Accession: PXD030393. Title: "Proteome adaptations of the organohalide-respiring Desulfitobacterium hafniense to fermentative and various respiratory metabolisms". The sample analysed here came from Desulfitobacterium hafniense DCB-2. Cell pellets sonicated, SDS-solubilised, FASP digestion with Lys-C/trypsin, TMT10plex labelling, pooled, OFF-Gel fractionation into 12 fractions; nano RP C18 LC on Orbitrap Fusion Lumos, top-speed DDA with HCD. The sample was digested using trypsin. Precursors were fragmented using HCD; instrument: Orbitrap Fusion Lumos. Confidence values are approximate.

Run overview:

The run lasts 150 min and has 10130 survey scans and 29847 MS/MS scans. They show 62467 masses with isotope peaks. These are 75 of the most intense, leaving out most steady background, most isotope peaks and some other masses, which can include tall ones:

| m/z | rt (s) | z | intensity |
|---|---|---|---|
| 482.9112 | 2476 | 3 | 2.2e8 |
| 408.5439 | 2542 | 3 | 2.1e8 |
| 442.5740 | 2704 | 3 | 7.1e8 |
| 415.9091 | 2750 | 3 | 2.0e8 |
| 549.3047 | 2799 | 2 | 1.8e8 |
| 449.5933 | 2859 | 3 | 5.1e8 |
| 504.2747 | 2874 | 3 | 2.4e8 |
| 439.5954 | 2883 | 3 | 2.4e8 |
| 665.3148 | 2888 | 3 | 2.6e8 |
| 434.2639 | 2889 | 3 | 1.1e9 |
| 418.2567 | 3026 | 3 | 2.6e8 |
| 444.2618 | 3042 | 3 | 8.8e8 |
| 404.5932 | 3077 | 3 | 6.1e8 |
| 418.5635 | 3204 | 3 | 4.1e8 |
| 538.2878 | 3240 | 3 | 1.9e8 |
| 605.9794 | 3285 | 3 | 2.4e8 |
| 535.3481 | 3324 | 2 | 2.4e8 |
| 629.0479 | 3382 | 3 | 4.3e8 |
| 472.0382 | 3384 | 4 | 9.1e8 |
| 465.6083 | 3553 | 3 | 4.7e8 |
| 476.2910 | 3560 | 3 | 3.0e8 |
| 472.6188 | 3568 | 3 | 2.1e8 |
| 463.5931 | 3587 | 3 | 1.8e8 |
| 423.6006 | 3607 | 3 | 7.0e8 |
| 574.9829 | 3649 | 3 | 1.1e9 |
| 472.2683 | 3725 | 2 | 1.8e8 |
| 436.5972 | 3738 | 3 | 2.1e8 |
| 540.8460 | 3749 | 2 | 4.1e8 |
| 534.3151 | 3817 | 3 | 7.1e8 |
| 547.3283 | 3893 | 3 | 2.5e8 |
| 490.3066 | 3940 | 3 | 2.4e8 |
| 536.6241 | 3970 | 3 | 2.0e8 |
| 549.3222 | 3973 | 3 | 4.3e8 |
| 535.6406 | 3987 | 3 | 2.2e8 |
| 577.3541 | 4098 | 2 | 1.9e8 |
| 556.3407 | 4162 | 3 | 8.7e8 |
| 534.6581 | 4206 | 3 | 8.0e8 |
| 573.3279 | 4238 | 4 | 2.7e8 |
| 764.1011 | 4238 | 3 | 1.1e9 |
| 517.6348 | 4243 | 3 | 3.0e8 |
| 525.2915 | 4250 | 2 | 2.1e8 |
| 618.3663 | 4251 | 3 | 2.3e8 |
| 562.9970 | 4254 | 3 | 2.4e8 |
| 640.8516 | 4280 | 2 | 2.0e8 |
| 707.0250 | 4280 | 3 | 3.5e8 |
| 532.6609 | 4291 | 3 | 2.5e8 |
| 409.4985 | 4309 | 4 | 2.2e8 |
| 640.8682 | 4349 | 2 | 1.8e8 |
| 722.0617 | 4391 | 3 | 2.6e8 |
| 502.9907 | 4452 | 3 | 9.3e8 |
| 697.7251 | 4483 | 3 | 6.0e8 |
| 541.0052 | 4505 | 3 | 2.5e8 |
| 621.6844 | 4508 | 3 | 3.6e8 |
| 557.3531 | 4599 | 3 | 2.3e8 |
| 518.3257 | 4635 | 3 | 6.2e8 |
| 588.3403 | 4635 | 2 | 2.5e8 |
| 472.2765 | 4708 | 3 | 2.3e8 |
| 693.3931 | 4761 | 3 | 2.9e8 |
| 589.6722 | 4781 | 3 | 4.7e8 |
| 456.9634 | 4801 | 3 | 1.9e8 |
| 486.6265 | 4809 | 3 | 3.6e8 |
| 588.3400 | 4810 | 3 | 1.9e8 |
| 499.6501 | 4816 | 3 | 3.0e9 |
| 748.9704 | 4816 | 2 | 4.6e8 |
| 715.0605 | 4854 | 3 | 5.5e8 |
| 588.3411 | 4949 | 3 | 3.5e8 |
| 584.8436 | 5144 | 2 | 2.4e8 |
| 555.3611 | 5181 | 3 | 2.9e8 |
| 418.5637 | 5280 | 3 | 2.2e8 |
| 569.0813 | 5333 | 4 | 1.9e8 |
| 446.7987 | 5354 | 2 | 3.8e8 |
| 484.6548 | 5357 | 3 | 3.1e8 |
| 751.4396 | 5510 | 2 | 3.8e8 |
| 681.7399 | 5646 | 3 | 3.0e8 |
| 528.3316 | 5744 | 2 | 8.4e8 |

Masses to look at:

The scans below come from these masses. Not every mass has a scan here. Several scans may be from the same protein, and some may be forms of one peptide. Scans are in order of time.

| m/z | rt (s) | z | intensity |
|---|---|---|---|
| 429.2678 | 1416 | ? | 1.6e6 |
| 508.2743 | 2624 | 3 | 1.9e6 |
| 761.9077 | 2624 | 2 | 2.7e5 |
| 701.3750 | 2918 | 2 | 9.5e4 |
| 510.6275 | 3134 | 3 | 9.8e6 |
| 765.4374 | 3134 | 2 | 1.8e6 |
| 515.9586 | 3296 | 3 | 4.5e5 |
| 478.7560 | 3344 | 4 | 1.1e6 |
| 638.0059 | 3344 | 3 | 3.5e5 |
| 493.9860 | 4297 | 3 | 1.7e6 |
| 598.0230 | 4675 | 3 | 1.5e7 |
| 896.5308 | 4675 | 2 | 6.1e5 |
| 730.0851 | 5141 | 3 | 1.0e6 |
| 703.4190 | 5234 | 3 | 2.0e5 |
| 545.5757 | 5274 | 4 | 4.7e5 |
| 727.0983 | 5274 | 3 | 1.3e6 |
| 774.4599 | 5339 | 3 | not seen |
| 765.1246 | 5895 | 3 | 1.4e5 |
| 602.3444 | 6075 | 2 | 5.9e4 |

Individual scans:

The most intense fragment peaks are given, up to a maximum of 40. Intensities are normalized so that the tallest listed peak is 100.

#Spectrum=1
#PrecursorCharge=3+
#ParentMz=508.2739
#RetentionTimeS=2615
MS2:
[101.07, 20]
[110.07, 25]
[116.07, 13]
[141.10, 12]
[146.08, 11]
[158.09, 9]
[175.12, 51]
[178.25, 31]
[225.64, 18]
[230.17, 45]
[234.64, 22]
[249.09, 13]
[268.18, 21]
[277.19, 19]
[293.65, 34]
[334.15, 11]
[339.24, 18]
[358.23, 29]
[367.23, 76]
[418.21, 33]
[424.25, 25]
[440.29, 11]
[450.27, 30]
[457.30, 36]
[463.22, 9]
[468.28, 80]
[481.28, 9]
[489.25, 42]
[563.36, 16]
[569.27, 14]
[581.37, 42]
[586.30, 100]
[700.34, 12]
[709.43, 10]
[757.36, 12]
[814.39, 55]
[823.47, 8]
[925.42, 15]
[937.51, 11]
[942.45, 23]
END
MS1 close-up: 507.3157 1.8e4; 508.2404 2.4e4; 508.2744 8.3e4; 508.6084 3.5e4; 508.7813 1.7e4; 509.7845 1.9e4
First choice: (tmt)-HTLQGGNPAQDR
Posterior probability: 99%
Source protein: Stage 0 sporulation protein A homolog (Dhaf_4779, B8FZ22)
Fragment annotation: 101.07 (imm. Q), 110.07 (imm. H), 158.09 (y1-NH3), 175.12 (y1), 225.64 (b2-H2O^2+), 230.17 (cleaved tag), 234.64 (b2^2+), 293.65 (y5^2+), 339.24 (a1), 367.23 (b1), 418.21 (y3), 440.29 (a2), 450.27 (b2-H2O), 468.28 (b2), 489.25 (y4), 563.36 (b3-H2O), 569.27 (y5-NH3), 581.37 (b3), 586.30 (y5), 700.34 (y6), 709.43 (b4), 757.36 (y7), 814.39 (y8), 823.47 (b6), 925.42 (y9-NH3), 937.51 (b7), 942.45 (y9)

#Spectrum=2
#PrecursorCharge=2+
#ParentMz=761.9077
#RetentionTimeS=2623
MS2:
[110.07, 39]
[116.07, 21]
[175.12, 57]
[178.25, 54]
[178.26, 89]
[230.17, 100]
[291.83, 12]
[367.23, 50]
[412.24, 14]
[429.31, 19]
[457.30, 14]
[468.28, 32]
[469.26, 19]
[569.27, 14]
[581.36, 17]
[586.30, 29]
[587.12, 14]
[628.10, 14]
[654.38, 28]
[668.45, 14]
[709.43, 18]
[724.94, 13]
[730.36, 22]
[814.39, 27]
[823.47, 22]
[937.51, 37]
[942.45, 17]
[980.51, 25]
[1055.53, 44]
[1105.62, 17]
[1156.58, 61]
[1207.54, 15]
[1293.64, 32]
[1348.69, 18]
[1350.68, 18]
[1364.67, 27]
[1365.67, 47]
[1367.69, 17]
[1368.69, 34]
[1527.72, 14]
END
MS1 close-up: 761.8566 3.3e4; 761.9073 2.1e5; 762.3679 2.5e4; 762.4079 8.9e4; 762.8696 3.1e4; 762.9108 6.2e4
The same neutral mass as scan 1, at another charge and at about the same time. The peaks in common include that scan's b3, b4, b6, b7, y1, y5, y8 and y9.
First choice: (tmt)-HTLQGGNPAQDR
Posterior probability: 99%
Source protein: Stage 0 sporulation protein A homolog (Dhaf_4779, B8FZ22)
Fragment annotation: 110.07 (imm. H), 175.12 (y1), 230.17 (cleaved tag), 367.23 (b1), 412.24 (b6^2+), 468.28 (b2), 469.26 (b7^2+), 569.27 (y5-NH3), 581.36 (b3), 586.30 (y5), 709.43 (b4), 814.39 (y8), 823.47 (b6), 937.51 (b7), 942.45 (y9), 1055.53 (y10), 1105.62 (b9), 1156.58 (y11), 1348.69 (b11)

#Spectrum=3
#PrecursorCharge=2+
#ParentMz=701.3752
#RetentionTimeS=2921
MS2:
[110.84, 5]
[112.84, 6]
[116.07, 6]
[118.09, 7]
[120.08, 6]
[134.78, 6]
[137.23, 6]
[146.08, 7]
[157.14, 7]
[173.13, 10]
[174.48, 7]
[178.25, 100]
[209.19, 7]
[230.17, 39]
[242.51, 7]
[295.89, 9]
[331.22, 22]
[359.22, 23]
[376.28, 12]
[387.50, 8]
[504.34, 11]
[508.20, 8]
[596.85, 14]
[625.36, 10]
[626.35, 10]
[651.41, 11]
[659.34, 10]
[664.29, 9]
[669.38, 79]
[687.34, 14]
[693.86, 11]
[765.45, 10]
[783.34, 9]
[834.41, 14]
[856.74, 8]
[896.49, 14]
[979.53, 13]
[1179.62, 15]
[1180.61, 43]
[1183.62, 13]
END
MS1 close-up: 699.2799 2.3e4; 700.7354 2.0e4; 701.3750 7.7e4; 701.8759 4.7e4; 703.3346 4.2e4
First choice: (tmt)-EM(ox)MNFQK(tmt)
Posterior probability: 95%
Source protein: Flagellin (Dhaf_4189, B8FTV4)
Fragment annotation: 120.08 (imm. F), 230.17 (cleaved tag), 331.22 (a1), 359.22 (b1), 376.28 (y1), 504.34 (y2), 651.41 (y3), 669.38 (p-CH4SO^2+), 687.34 (b4-CH4SO), 765.45 (y4), 834.41 (b5-CH4SO), 896.49 (y5), 979.53 (y6-CH4SO)

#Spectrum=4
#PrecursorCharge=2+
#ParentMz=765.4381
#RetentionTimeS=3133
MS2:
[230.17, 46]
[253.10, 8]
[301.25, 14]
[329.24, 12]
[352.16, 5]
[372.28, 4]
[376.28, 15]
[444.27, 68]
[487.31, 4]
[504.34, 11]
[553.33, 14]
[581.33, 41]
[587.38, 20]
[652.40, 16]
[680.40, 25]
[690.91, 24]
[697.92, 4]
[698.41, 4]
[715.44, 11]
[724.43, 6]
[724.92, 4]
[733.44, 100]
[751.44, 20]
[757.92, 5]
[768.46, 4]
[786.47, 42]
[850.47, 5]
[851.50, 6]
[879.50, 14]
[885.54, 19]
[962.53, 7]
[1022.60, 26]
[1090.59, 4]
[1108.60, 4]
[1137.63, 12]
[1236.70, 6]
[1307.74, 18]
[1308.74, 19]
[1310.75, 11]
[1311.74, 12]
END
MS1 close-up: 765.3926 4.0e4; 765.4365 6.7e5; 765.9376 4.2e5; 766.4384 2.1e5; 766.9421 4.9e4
First choice: (tmt)-VDHVAQM(ox)QK(tmt)
Posterior probability: 99%
Source protein: Uncharacterized protein (Dhaf_2700, B8FWB4)
Fragment annotation: 230.17 (cleaved tag), 301.25 (a1), 329.24 (b1), 352.16 (int. DHV), 376.28 (y1), 444.27 (b2), 487.31 (y2-NH3), 504.34 (y2), 553.33 (a3), 581.33 (b3), 587.38 (y3-CH4SO), 652.40 (a4), 680.40 (b4), 715.44 (y4-CH4SO), 733.44 (p-CH4SO^2+), 751.44 (b5), 786.47 (y5-CH4SO), 850.47 (y5), 851.50 (a6), 879.50 (b6), 885.54 (y6-CH4SO), 962.53 (b7-CH4SO), 1022.60 (y7-CH4SO), 1090.59 (b8-CH4SO), 1137.63 (y8-CH4SO)

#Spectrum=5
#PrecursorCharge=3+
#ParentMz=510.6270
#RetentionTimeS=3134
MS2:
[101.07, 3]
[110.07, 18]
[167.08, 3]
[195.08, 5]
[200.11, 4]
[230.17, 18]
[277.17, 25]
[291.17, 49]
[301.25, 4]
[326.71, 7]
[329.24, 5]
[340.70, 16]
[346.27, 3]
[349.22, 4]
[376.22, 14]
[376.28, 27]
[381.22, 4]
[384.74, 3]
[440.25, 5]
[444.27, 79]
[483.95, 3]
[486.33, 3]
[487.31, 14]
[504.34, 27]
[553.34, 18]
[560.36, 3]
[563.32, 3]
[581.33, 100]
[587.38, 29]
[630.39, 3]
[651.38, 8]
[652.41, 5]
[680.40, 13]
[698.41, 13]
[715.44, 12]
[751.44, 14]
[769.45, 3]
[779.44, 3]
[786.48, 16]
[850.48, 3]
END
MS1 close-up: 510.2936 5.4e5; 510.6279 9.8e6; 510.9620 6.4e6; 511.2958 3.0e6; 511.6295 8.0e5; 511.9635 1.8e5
Same neutral mass as scan 4, at another charge and at about the same time. Recurring here: scan 4's b1, b2, b3, b4, b5, y1, y2 and y5.
First choice: (tmt)-VDHVAQM(ox)QK(tmt)
Posterior probability: 99%
Source protein: Uncharacterized protein (Dhaf_2700, B8FWB4)
Fragment annotation: 101.07 (imm. Q), 110.07 (imm. H), 200.11 (int. AQ), 230.17 (cleaved tag), 291.17 (b3^2+), 301.25 (a1), 329.24 (b1), 340.70 (b4^2+), 376.22 (b5^2+), 376.28 (y1), 440.25 (b6^2+), 444.27 (b2), 486.33 (y2-H2O), 487.31 (y2-NH3), 504.34 (y2), 553.34 (a3), 563.32 (b3-H2O), 581.33 (b3), 587.38 (y3-CH4SO), 651.38 (y3), 652.41 (a4), 680.40 (b4), 715.44 (y4-CH4SO), 751.44 (b5), 779.44 (y4), 786.48 (y5-CH4SO), 850.48 (y5)

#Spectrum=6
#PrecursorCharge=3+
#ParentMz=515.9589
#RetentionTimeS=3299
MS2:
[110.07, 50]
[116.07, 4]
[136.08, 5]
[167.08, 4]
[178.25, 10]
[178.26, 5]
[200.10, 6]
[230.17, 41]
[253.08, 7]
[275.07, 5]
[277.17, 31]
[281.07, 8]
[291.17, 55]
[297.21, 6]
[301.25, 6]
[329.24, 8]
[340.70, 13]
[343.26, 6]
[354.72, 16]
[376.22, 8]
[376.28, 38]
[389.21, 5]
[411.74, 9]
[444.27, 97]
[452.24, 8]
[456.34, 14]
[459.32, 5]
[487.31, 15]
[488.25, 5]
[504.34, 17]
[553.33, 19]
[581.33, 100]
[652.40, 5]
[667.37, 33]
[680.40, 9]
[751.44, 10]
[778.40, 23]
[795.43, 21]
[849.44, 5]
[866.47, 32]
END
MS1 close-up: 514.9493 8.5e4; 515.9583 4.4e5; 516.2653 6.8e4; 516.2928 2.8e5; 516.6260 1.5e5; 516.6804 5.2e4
Relative to scan 4, this peptide measures about 15.99 Da heavier. Shared peaks include that scan's b1, b2, b3, b4, b5, y1 and y2. Shifted by that mass: that scan's y5 to 866.47.
First choice: (tmt)-VDHVAQM(diox)QK(tmt)
Posterior probability: 90%
Source protein: Uncharacterized protein (Dhaf_2700, B8FWB4)
Fragment annotation: 110.07 (imm. H), 200.10 (int. AQ), 230.17 (cleaved tag), 291.17 (b3^2+), 301.25 (a1), 329.24 (b1), 340.70 (b4^2+), 376.22 (b5^2+), 376.28 (y1), 444.27 (b2), 487.31 (y2-NH3), 504.34 (y2), 553.33 (a3), 581.33 (b3), 652.40 (a4), 667.37 (y3), 680.40 (b4), 751.44 (b5), 778.40 (y4-NH3), 795.43 (y4), 849.44 (y5-NH3), 866.47 (y5)

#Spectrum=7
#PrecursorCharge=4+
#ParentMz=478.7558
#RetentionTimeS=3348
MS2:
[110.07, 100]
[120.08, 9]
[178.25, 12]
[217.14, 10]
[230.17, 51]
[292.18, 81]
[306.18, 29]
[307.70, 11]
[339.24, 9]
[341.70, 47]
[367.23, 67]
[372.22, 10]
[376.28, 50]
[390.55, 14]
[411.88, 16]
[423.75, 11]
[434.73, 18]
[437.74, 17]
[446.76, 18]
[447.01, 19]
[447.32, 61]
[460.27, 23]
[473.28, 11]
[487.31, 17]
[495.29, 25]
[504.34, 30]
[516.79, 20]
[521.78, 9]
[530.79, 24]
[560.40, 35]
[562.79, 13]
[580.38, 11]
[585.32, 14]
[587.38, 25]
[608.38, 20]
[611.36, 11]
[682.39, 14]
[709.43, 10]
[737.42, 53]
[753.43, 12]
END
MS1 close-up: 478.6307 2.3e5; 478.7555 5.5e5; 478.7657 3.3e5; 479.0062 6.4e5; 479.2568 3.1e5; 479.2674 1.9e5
First choice: (tmt)-IRDEM(ox)FSHM(ox)QK(tmt)
Posterior probability: 99%
Source protein: ABC transporter related (Dhaf_2246, B8FSR6)
Fragment annotation: 110.07 (imm. H), 120.08 (imm. F), 230.17 (cleaved tag), 307.70 (b3^2+), 372.22 (b4^2+), 376.28 (y1), 487.31 (y2-NH3), 504.34 (y2), 562.79 (b7^2+), 587.38 (y3-CH4SO)
Likely co-fragmented peptide: (tmt)-HAGIEHLAK(tmt) [z=3] - 447.32 (y2), 495.29 (b3), 560.40 (y3), 608.38 (b4), 737.42 (b5)

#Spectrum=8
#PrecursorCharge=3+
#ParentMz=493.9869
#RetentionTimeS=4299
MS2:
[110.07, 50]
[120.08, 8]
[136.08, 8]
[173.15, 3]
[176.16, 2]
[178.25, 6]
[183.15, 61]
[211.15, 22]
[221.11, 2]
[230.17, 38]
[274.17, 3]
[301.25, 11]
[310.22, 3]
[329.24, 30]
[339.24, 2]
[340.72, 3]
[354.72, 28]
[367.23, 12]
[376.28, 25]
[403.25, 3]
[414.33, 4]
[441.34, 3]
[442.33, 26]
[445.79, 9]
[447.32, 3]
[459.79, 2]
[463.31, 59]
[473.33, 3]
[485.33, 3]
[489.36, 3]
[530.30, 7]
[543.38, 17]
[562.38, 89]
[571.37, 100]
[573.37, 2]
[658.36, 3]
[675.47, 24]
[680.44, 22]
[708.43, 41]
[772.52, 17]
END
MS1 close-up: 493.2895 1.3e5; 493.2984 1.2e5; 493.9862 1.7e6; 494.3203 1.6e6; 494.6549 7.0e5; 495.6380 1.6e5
First choice: (tmt)-VIEHPIVSK(tmt)
Posterior probability: 99%
Source protein: Ethanolamine utilization protein EutJ family protein (Dhaf_4899, B8G0F7)
Fragment annotation: 110.07 (imm. H), 183.15 (int. PI-CO), 211.15 (int. PI), 230.17 (cleaved tag), 301.25 (a1), 310.22 (int. PIV), 329.24 (b1), 354.72 (b4^2+), 376.28 (y1), 403.25 (b5^2+), 414.33 (a2), 442.33 (b2), 459.79 (b6^2+), 463.31 (y2), 543.38 (a3), 562.38 (y3), 571.37 (b3), 675.47 (y4), 680.44 (a4), 708.43 (b4), 772.52 (y5)

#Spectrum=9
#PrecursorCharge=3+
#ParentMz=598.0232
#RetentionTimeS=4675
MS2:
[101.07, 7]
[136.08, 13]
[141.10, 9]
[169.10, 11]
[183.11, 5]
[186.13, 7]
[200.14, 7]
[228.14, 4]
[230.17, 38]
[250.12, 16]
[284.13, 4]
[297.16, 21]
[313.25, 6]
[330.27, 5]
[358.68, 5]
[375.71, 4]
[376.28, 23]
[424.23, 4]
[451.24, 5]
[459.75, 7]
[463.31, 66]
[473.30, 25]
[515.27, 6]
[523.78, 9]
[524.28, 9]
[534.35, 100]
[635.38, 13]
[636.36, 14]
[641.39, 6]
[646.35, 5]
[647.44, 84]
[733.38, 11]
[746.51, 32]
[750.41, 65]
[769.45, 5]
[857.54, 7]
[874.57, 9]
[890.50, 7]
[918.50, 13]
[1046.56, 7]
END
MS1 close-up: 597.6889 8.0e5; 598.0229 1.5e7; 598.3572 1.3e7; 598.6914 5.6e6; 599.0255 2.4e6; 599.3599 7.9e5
First choice: NYK(tmt)DPAQVLASK(tmt)
Posterior probability: 99%
Source protein: Uncharacterized protein (Dhaf_3720, B8FRH6)
Fragment annotation: 101.07 (imm. Q), 136.08 (imm. Y), 141.10 (int. PA-CO), 169.10 (int. PA), 200.14 (int. QV-CO), 228.14 (int. QV), 230.17 (cleaved tag), 250.12 (a2), 284.13 (int. DPA), 297.16 (int. PAQ), 375.71 (b4^2+), 376.28 (y1), 424.23 (b5^2+), 451.24 (b6-NH3^2+), 459.75 (b6^2+), 463.31 (y2), 473.30 (int. K(tmt)D), 515.27 (b7-NH3^2+), 523.78 (b7^2+), 524.28 (b7^2+ isotope), 534.35 (y3), 635.38 (b3), 636.36 (int. YK(tmt)D), 641.39 (int. K(tmt)DPA), 647.44 (y4), 733.38 (b4-NH3), 746.51 (y5), 750.41 (b4), 857.54 (y6-NH3), 874.57 (y6), 890.50 (a6), 918.50 (b6), 1046.56 (b7)

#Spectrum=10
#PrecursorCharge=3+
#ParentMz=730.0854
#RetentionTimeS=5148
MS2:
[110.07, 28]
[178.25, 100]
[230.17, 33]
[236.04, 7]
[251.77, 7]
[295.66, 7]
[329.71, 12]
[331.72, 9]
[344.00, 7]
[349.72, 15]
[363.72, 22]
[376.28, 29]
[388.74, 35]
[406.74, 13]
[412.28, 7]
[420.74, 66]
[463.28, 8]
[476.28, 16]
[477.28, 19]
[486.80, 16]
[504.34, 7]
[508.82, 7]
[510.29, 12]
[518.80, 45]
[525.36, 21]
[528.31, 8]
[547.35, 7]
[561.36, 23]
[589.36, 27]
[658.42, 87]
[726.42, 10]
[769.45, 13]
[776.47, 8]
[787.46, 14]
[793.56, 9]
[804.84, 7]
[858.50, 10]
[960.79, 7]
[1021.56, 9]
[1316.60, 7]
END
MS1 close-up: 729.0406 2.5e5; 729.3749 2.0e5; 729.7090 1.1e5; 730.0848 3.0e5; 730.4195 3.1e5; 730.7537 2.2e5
First choice: (tmt)-M(ox)VLHNITLYAEPGQK(tmt)
Posterior probability: 99%
Source protein: ABC transporter related (Dhaf_2246, B8FSR6)
Fragment annotation: 110.07 (imm. H), 230.17 (cleaved tag), 329.71 (y4^2+), 363.72 (b4^2+), 376.28 (y1), 412.28 (b2-CH4SO), 420.74 (b5^2+), 476.28 (b2), 477.28 (b6^2+), 504.34 (y2), 518.80 (b7-H2O^2+), 525.36 (b3-CH4SO), 561.36 (y3), 589.36 (b3), 658.42 (y4), 726.42 (b4), 769.45 (y5-H2O), 776.47 (b5-CH4SO), 787.46 (y5), 858.50 (y6), 1021.56 (y7)

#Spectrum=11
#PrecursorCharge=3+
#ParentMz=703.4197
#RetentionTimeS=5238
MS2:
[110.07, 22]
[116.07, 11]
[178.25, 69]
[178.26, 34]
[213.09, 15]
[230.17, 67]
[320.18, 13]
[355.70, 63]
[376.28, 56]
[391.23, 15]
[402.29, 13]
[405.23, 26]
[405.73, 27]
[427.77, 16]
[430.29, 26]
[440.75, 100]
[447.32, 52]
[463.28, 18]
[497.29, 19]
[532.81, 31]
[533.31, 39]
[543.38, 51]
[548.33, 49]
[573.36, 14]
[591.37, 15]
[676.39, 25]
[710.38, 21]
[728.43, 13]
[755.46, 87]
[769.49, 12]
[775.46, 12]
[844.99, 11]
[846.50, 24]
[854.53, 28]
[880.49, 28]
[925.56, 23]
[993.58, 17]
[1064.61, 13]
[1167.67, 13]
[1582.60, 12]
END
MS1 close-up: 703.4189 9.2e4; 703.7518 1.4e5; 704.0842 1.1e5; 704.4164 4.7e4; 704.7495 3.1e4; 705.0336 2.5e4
First choice: (tmt)-HGTNAVAIAVVAVQGDK(tmt)
Posterior probability: 99%
Source protein: Uncharacterized protein (Dhaf_3720, B8FRH6)
Fragment annotation: 110.07 (imm. H), 230.17 (cleaved tag), 320.18 (b4^2+), 355.70 (b5^2+), 376.28 (y1), 405.23 (b6^2+), 405.73 (b6^2+ isotope), 440.75 (b7^2+), 497.29 (b8^2+), 532.81 (b9^2+), 533.31 (b9^2+ isotope), 548.33 (y3), 676.39 (y4), 710.38 (b5), 775.46 (y5), 846.50 (y6), 880.49 (b7), 993.58 (b8), 1064.61 (b9)

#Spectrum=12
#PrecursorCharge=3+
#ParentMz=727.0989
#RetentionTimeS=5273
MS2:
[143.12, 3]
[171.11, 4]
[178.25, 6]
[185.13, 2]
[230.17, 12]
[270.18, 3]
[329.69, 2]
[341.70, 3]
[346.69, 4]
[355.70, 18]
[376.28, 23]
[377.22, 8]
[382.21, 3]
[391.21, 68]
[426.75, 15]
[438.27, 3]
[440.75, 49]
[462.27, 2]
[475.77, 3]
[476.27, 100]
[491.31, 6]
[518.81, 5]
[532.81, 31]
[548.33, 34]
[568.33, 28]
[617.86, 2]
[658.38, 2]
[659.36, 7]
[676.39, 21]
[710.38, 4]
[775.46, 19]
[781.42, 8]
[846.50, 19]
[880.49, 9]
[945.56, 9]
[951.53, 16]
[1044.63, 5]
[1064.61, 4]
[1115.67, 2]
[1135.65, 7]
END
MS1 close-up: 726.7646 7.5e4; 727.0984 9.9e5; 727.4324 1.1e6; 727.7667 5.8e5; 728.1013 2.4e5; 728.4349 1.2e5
Against scan 11, this peptide measures about 71.04 Da heavier. Recurring here: scan 11's y1, y3, y4, y5 and y6. Shifted by that mass, divided by the ion's charge: that scan's b4^2+ to 355.70 (b5^2+ here), b5 to 781.42 (b6 here), b5^2+ to 391.21 (b6^2+ here), b6^2+ to 440.75 (b7^2+ here), b7 to 951.53 (b8 here).
First choice: (tmt)-AHGTNAVAIAVVAVQGDK(tmt)
Posterior probability: 99%
Source protein: Uncharacterized protein (Dhaf_3720, B8FRH6)
Fragment annotation: 143.12 (int. AV-CO), 171.11 (int. AV), 185.13 (int. AI), 230.17 (cleaved tag), 270.18 (int. AVV), 329.69 (y4-H2O^2+), 346.69 (b5-H2O^2+), 355.70 (b5^2+), 376.28 (y1), 382.21 (b6-H2O^2+), 391.21 (b6^2+), 438.27 (b2), 440.75 (b7^2+), 476.27 (b8^2+), 491.31 (y2), 532.81 (b9^2+), 548.33 (y3), 568.33 (b10^2+), 617.86 (b11^2+), 658.38 (y4-H2O), 659.36 (y4-NH3), 676.39 (y4), 710.38 (b5), 775.46 (y5), 781.42 (b6), 846.50 (y6), 880.49 (b7), 945.56 (y7), 951.53 (b8), 1044.63 (y8), 1064.61 (b9), 1115.67 (y9), 1135.65 (b10)

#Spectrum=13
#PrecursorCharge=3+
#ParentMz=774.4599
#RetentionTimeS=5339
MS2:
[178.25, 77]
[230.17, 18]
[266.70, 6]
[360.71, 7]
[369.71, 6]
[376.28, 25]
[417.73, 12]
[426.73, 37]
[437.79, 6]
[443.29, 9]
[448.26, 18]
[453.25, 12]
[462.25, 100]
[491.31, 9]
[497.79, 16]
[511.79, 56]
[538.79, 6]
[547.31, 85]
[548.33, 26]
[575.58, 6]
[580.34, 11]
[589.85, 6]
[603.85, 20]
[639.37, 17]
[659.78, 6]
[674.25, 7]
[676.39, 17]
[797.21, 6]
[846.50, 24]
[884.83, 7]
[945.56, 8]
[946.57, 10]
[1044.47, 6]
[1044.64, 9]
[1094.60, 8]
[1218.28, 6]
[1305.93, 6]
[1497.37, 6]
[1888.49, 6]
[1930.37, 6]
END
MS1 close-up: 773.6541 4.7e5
Compared with scan 12, this peptide measures about 142.08 Da heavier. The peaks in common include that scan's y1, y2, y3, y4, y6, y7 and y8. Moved by the same mass, divided by the ion's charge: that scan's b2 to 580.34 (b4 here), b5^2+ to 426.73 (b7^2+ here), b6^2+ to 462.25 (b8^2+ here), b7^2+ to 511.79 (b9^2+ here), b8^2+ to 547.31 (b10^2+ here).
First choice: (tmt)-AAAHGTNAVAIAVVAVQGDK(tmt)
Posterior probability: 99%
Source protein: Uncharacterized protein (Dhaf_3720, B8FRH6)
Fragment annotation: 230.17 (cleaved tag), 360.71 (b6-H2O^2+), 369.71 (b6^2+), 376.28 (y1), 417.73 (b7-H2O^2+), 426.73 (b7^2+), 443.29 (b3), 453.25 (b8-H2O^2+), 462.25 (b8^2+), 491.31 (y2), 511.79 (b9^2+), 538.79 (b10-NH3^2+), 547.31 (b10^2+), 548.33 (y3), 580.34 (b4), 603.85 (b11^2+), 639.37 (b12^2+), 676.39 (y4), 846.50 (y6), 945.56 (y7), 946.57 (y7 isotope), 1044.64 (y8)

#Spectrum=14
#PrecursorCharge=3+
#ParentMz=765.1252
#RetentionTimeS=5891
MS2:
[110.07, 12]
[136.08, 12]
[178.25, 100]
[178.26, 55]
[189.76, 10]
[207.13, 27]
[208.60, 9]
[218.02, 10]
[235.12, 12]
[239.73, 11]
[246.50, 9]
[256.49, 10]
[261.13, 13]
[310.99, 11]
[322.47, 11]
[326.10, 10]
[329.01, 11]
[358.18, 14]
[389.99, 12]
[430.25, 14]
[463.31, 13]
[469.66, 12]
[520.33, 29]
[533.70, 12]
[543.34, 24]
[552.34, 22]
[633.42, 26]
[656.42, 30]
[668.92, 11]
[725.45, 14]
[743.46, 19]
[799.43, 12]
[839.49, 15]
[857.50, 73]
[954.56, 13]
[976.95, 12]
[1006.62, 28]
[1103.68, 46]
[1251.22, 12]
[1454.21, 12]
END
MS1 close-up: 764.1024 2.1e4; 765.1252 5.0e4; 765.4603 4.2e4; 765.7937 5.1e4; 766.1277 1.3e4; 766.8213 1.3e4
First choice: (tmt)-EALLSNPHVPPYLLGSK(tmt)
Posterior probability: 99%
Source protein: Tetratricopeptide TPR_2 repeat protein (Dhaf_3919, B8FSE6)
Fragment annotation: 110.07 (imm. H), 136.08 (imm. Y), 207.13 (int. PH-CO), 235.12 (int. PH), 261.13 (int. PY), 358.18 (int. PPY), 430.25 (b2), 463.31 (y2), 520.33 (y3), 543.34 (b3), 552.34 (y8^2+), 633.42 (y4), 656.42 (b4), 725.45 (b5-H2O), 743.46 (b5), 839.49 (b6-H2O), 857.50 (b6), 954.56 (b7), 1006.62 (y7), 1103.68 (y8)

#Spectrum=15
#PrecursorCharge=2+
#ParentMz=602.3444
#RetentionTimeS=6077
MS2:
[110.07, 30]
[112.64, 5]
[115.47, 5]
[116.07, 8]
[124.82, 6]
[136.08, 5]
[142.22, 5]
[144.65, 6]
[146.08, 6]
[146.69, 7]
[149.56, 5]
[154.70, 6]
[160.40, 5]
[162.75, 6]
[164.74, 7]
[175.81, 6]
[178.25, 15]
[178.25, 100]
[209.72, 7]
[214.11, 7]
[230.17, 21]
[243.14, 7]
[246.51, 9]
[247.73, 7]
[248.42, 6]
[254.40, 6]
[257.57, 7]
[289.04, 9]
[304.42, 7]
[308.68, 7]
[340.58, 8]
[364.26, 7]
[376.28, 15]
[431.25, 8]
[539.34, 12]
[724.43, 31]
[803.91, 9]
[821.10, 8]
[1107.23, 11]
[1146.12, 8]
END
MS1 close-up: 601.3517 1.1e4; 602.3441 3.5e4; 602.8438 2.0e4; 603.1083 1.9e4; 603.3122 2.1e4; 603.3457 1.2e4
First choice: no reliable match

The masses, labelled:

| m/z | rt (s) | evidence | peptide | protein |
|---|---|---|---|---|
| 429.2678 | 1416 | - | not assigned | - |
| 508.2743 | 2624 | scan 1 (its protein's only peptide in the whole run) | (tmt)-HTLQGGNPAQDR | Stage 0 sporulation protein A homolog (B8FZ22) (rests on one peptide) |
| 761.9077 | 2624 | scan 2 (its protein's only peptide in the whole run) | (tmt)-HTLQGGNPAQDR | Stage 0 sporulation protein A homolog (B8FZ22) (rests on one peptide) |
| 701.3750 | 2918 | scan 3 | (tmt)-EM(ox)MNFQK(tmt) | Flagellin (B8FTV4) |
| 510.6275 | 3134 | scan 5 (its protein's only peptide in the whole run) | (tmt)-VDHVAQM(ox)QK(tmt) | Uncharacterized protein (B8FWB4) (rests on one peptide) |
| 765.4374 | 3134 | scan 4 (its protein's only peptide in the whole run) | (tmt)-VDHVAQM(ox)QK(tmt) | Uncharacterized protein (B8FWB4) (rests on one peptide) |
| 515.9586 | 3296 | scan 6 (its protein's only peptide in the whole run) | (tmt)-VDHVAQM(diox)QK(tmt) | Uncharacterized protein (B8FWB4) (rests on one peptide) |
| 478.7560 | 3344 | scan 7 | (tmt)-IRDEM(ox)FSHM(ox)QK(tmt) | ABC transporter related (B8FSR6) |
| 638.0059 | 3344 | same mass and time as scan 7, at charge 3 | (tmt)-IRDEM(ox)FSHM(ox)QK(tmt) | ABC transporter related (B8FSR6) |
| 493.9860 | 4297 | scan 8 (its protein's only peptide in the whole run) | (tmt)-VIEHPIVSK(tmt) | Ethanolamine utilization protein EutJ family protein (B8G0F7) (rests on one peptide) |
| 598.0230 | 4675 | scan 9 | NYK(tmt)DPAQVLASK(tmt) | Uncharacterized protein (B8FRH6) |
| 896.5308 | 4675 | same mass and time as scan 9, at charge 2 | NYK(tmt)DPAQVLASK(tmt) | Uncharacterized protein (B8FRH6) |
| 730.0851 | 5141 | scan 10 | (tmt)-M(ox)VLHNITLYAEPGQK(tmt) | ABC transporter related (B8FSR6) |
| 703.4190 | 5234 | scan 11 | (tmt)-HGTNAVAIAVVAVQGDK(tmt) | Uncharacterized protein (B8FRH6) |
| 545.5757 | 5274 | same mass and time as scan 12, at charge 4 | (tmt)-AHGTNAVAIAVVAVQGDK(tmt) | Uncharacterized protein (B8FRH6) |
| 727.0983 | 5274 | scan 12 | (tmt)-AHGTNAVAIAVVAVQGDK(tmt) | Uncharacterized protein (B8FRH6) |
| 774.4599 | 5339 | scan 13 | (tmt)-AAAHGTNAVAIAVVAVQGDK(tmt) | Uncharacterized protein (B8FRH6) |
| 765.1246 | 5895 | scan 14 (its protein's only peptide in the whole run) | (tmt)-EALLSNPHVPPYLLGSK(tmt) | Tetratricopeptide TPR_2 repeat protein (B8FSE6) (rests on one peptide) |
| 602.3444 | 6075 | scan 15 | not assigned | - |

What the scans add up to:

- Scans 7 and 10: 2 peptides of ABC transporter related (Dhaf_2246, B8FSR6). These scans cover residues 126-136 and 425-439 of its 650 residues.
- Scans 9, 11, 12 and 13: 4 peptides of Uncharacterized protein (Dhaf_3720, B8FRH6). These scans cover residues 43-62 and 92-103 of its 183 residues.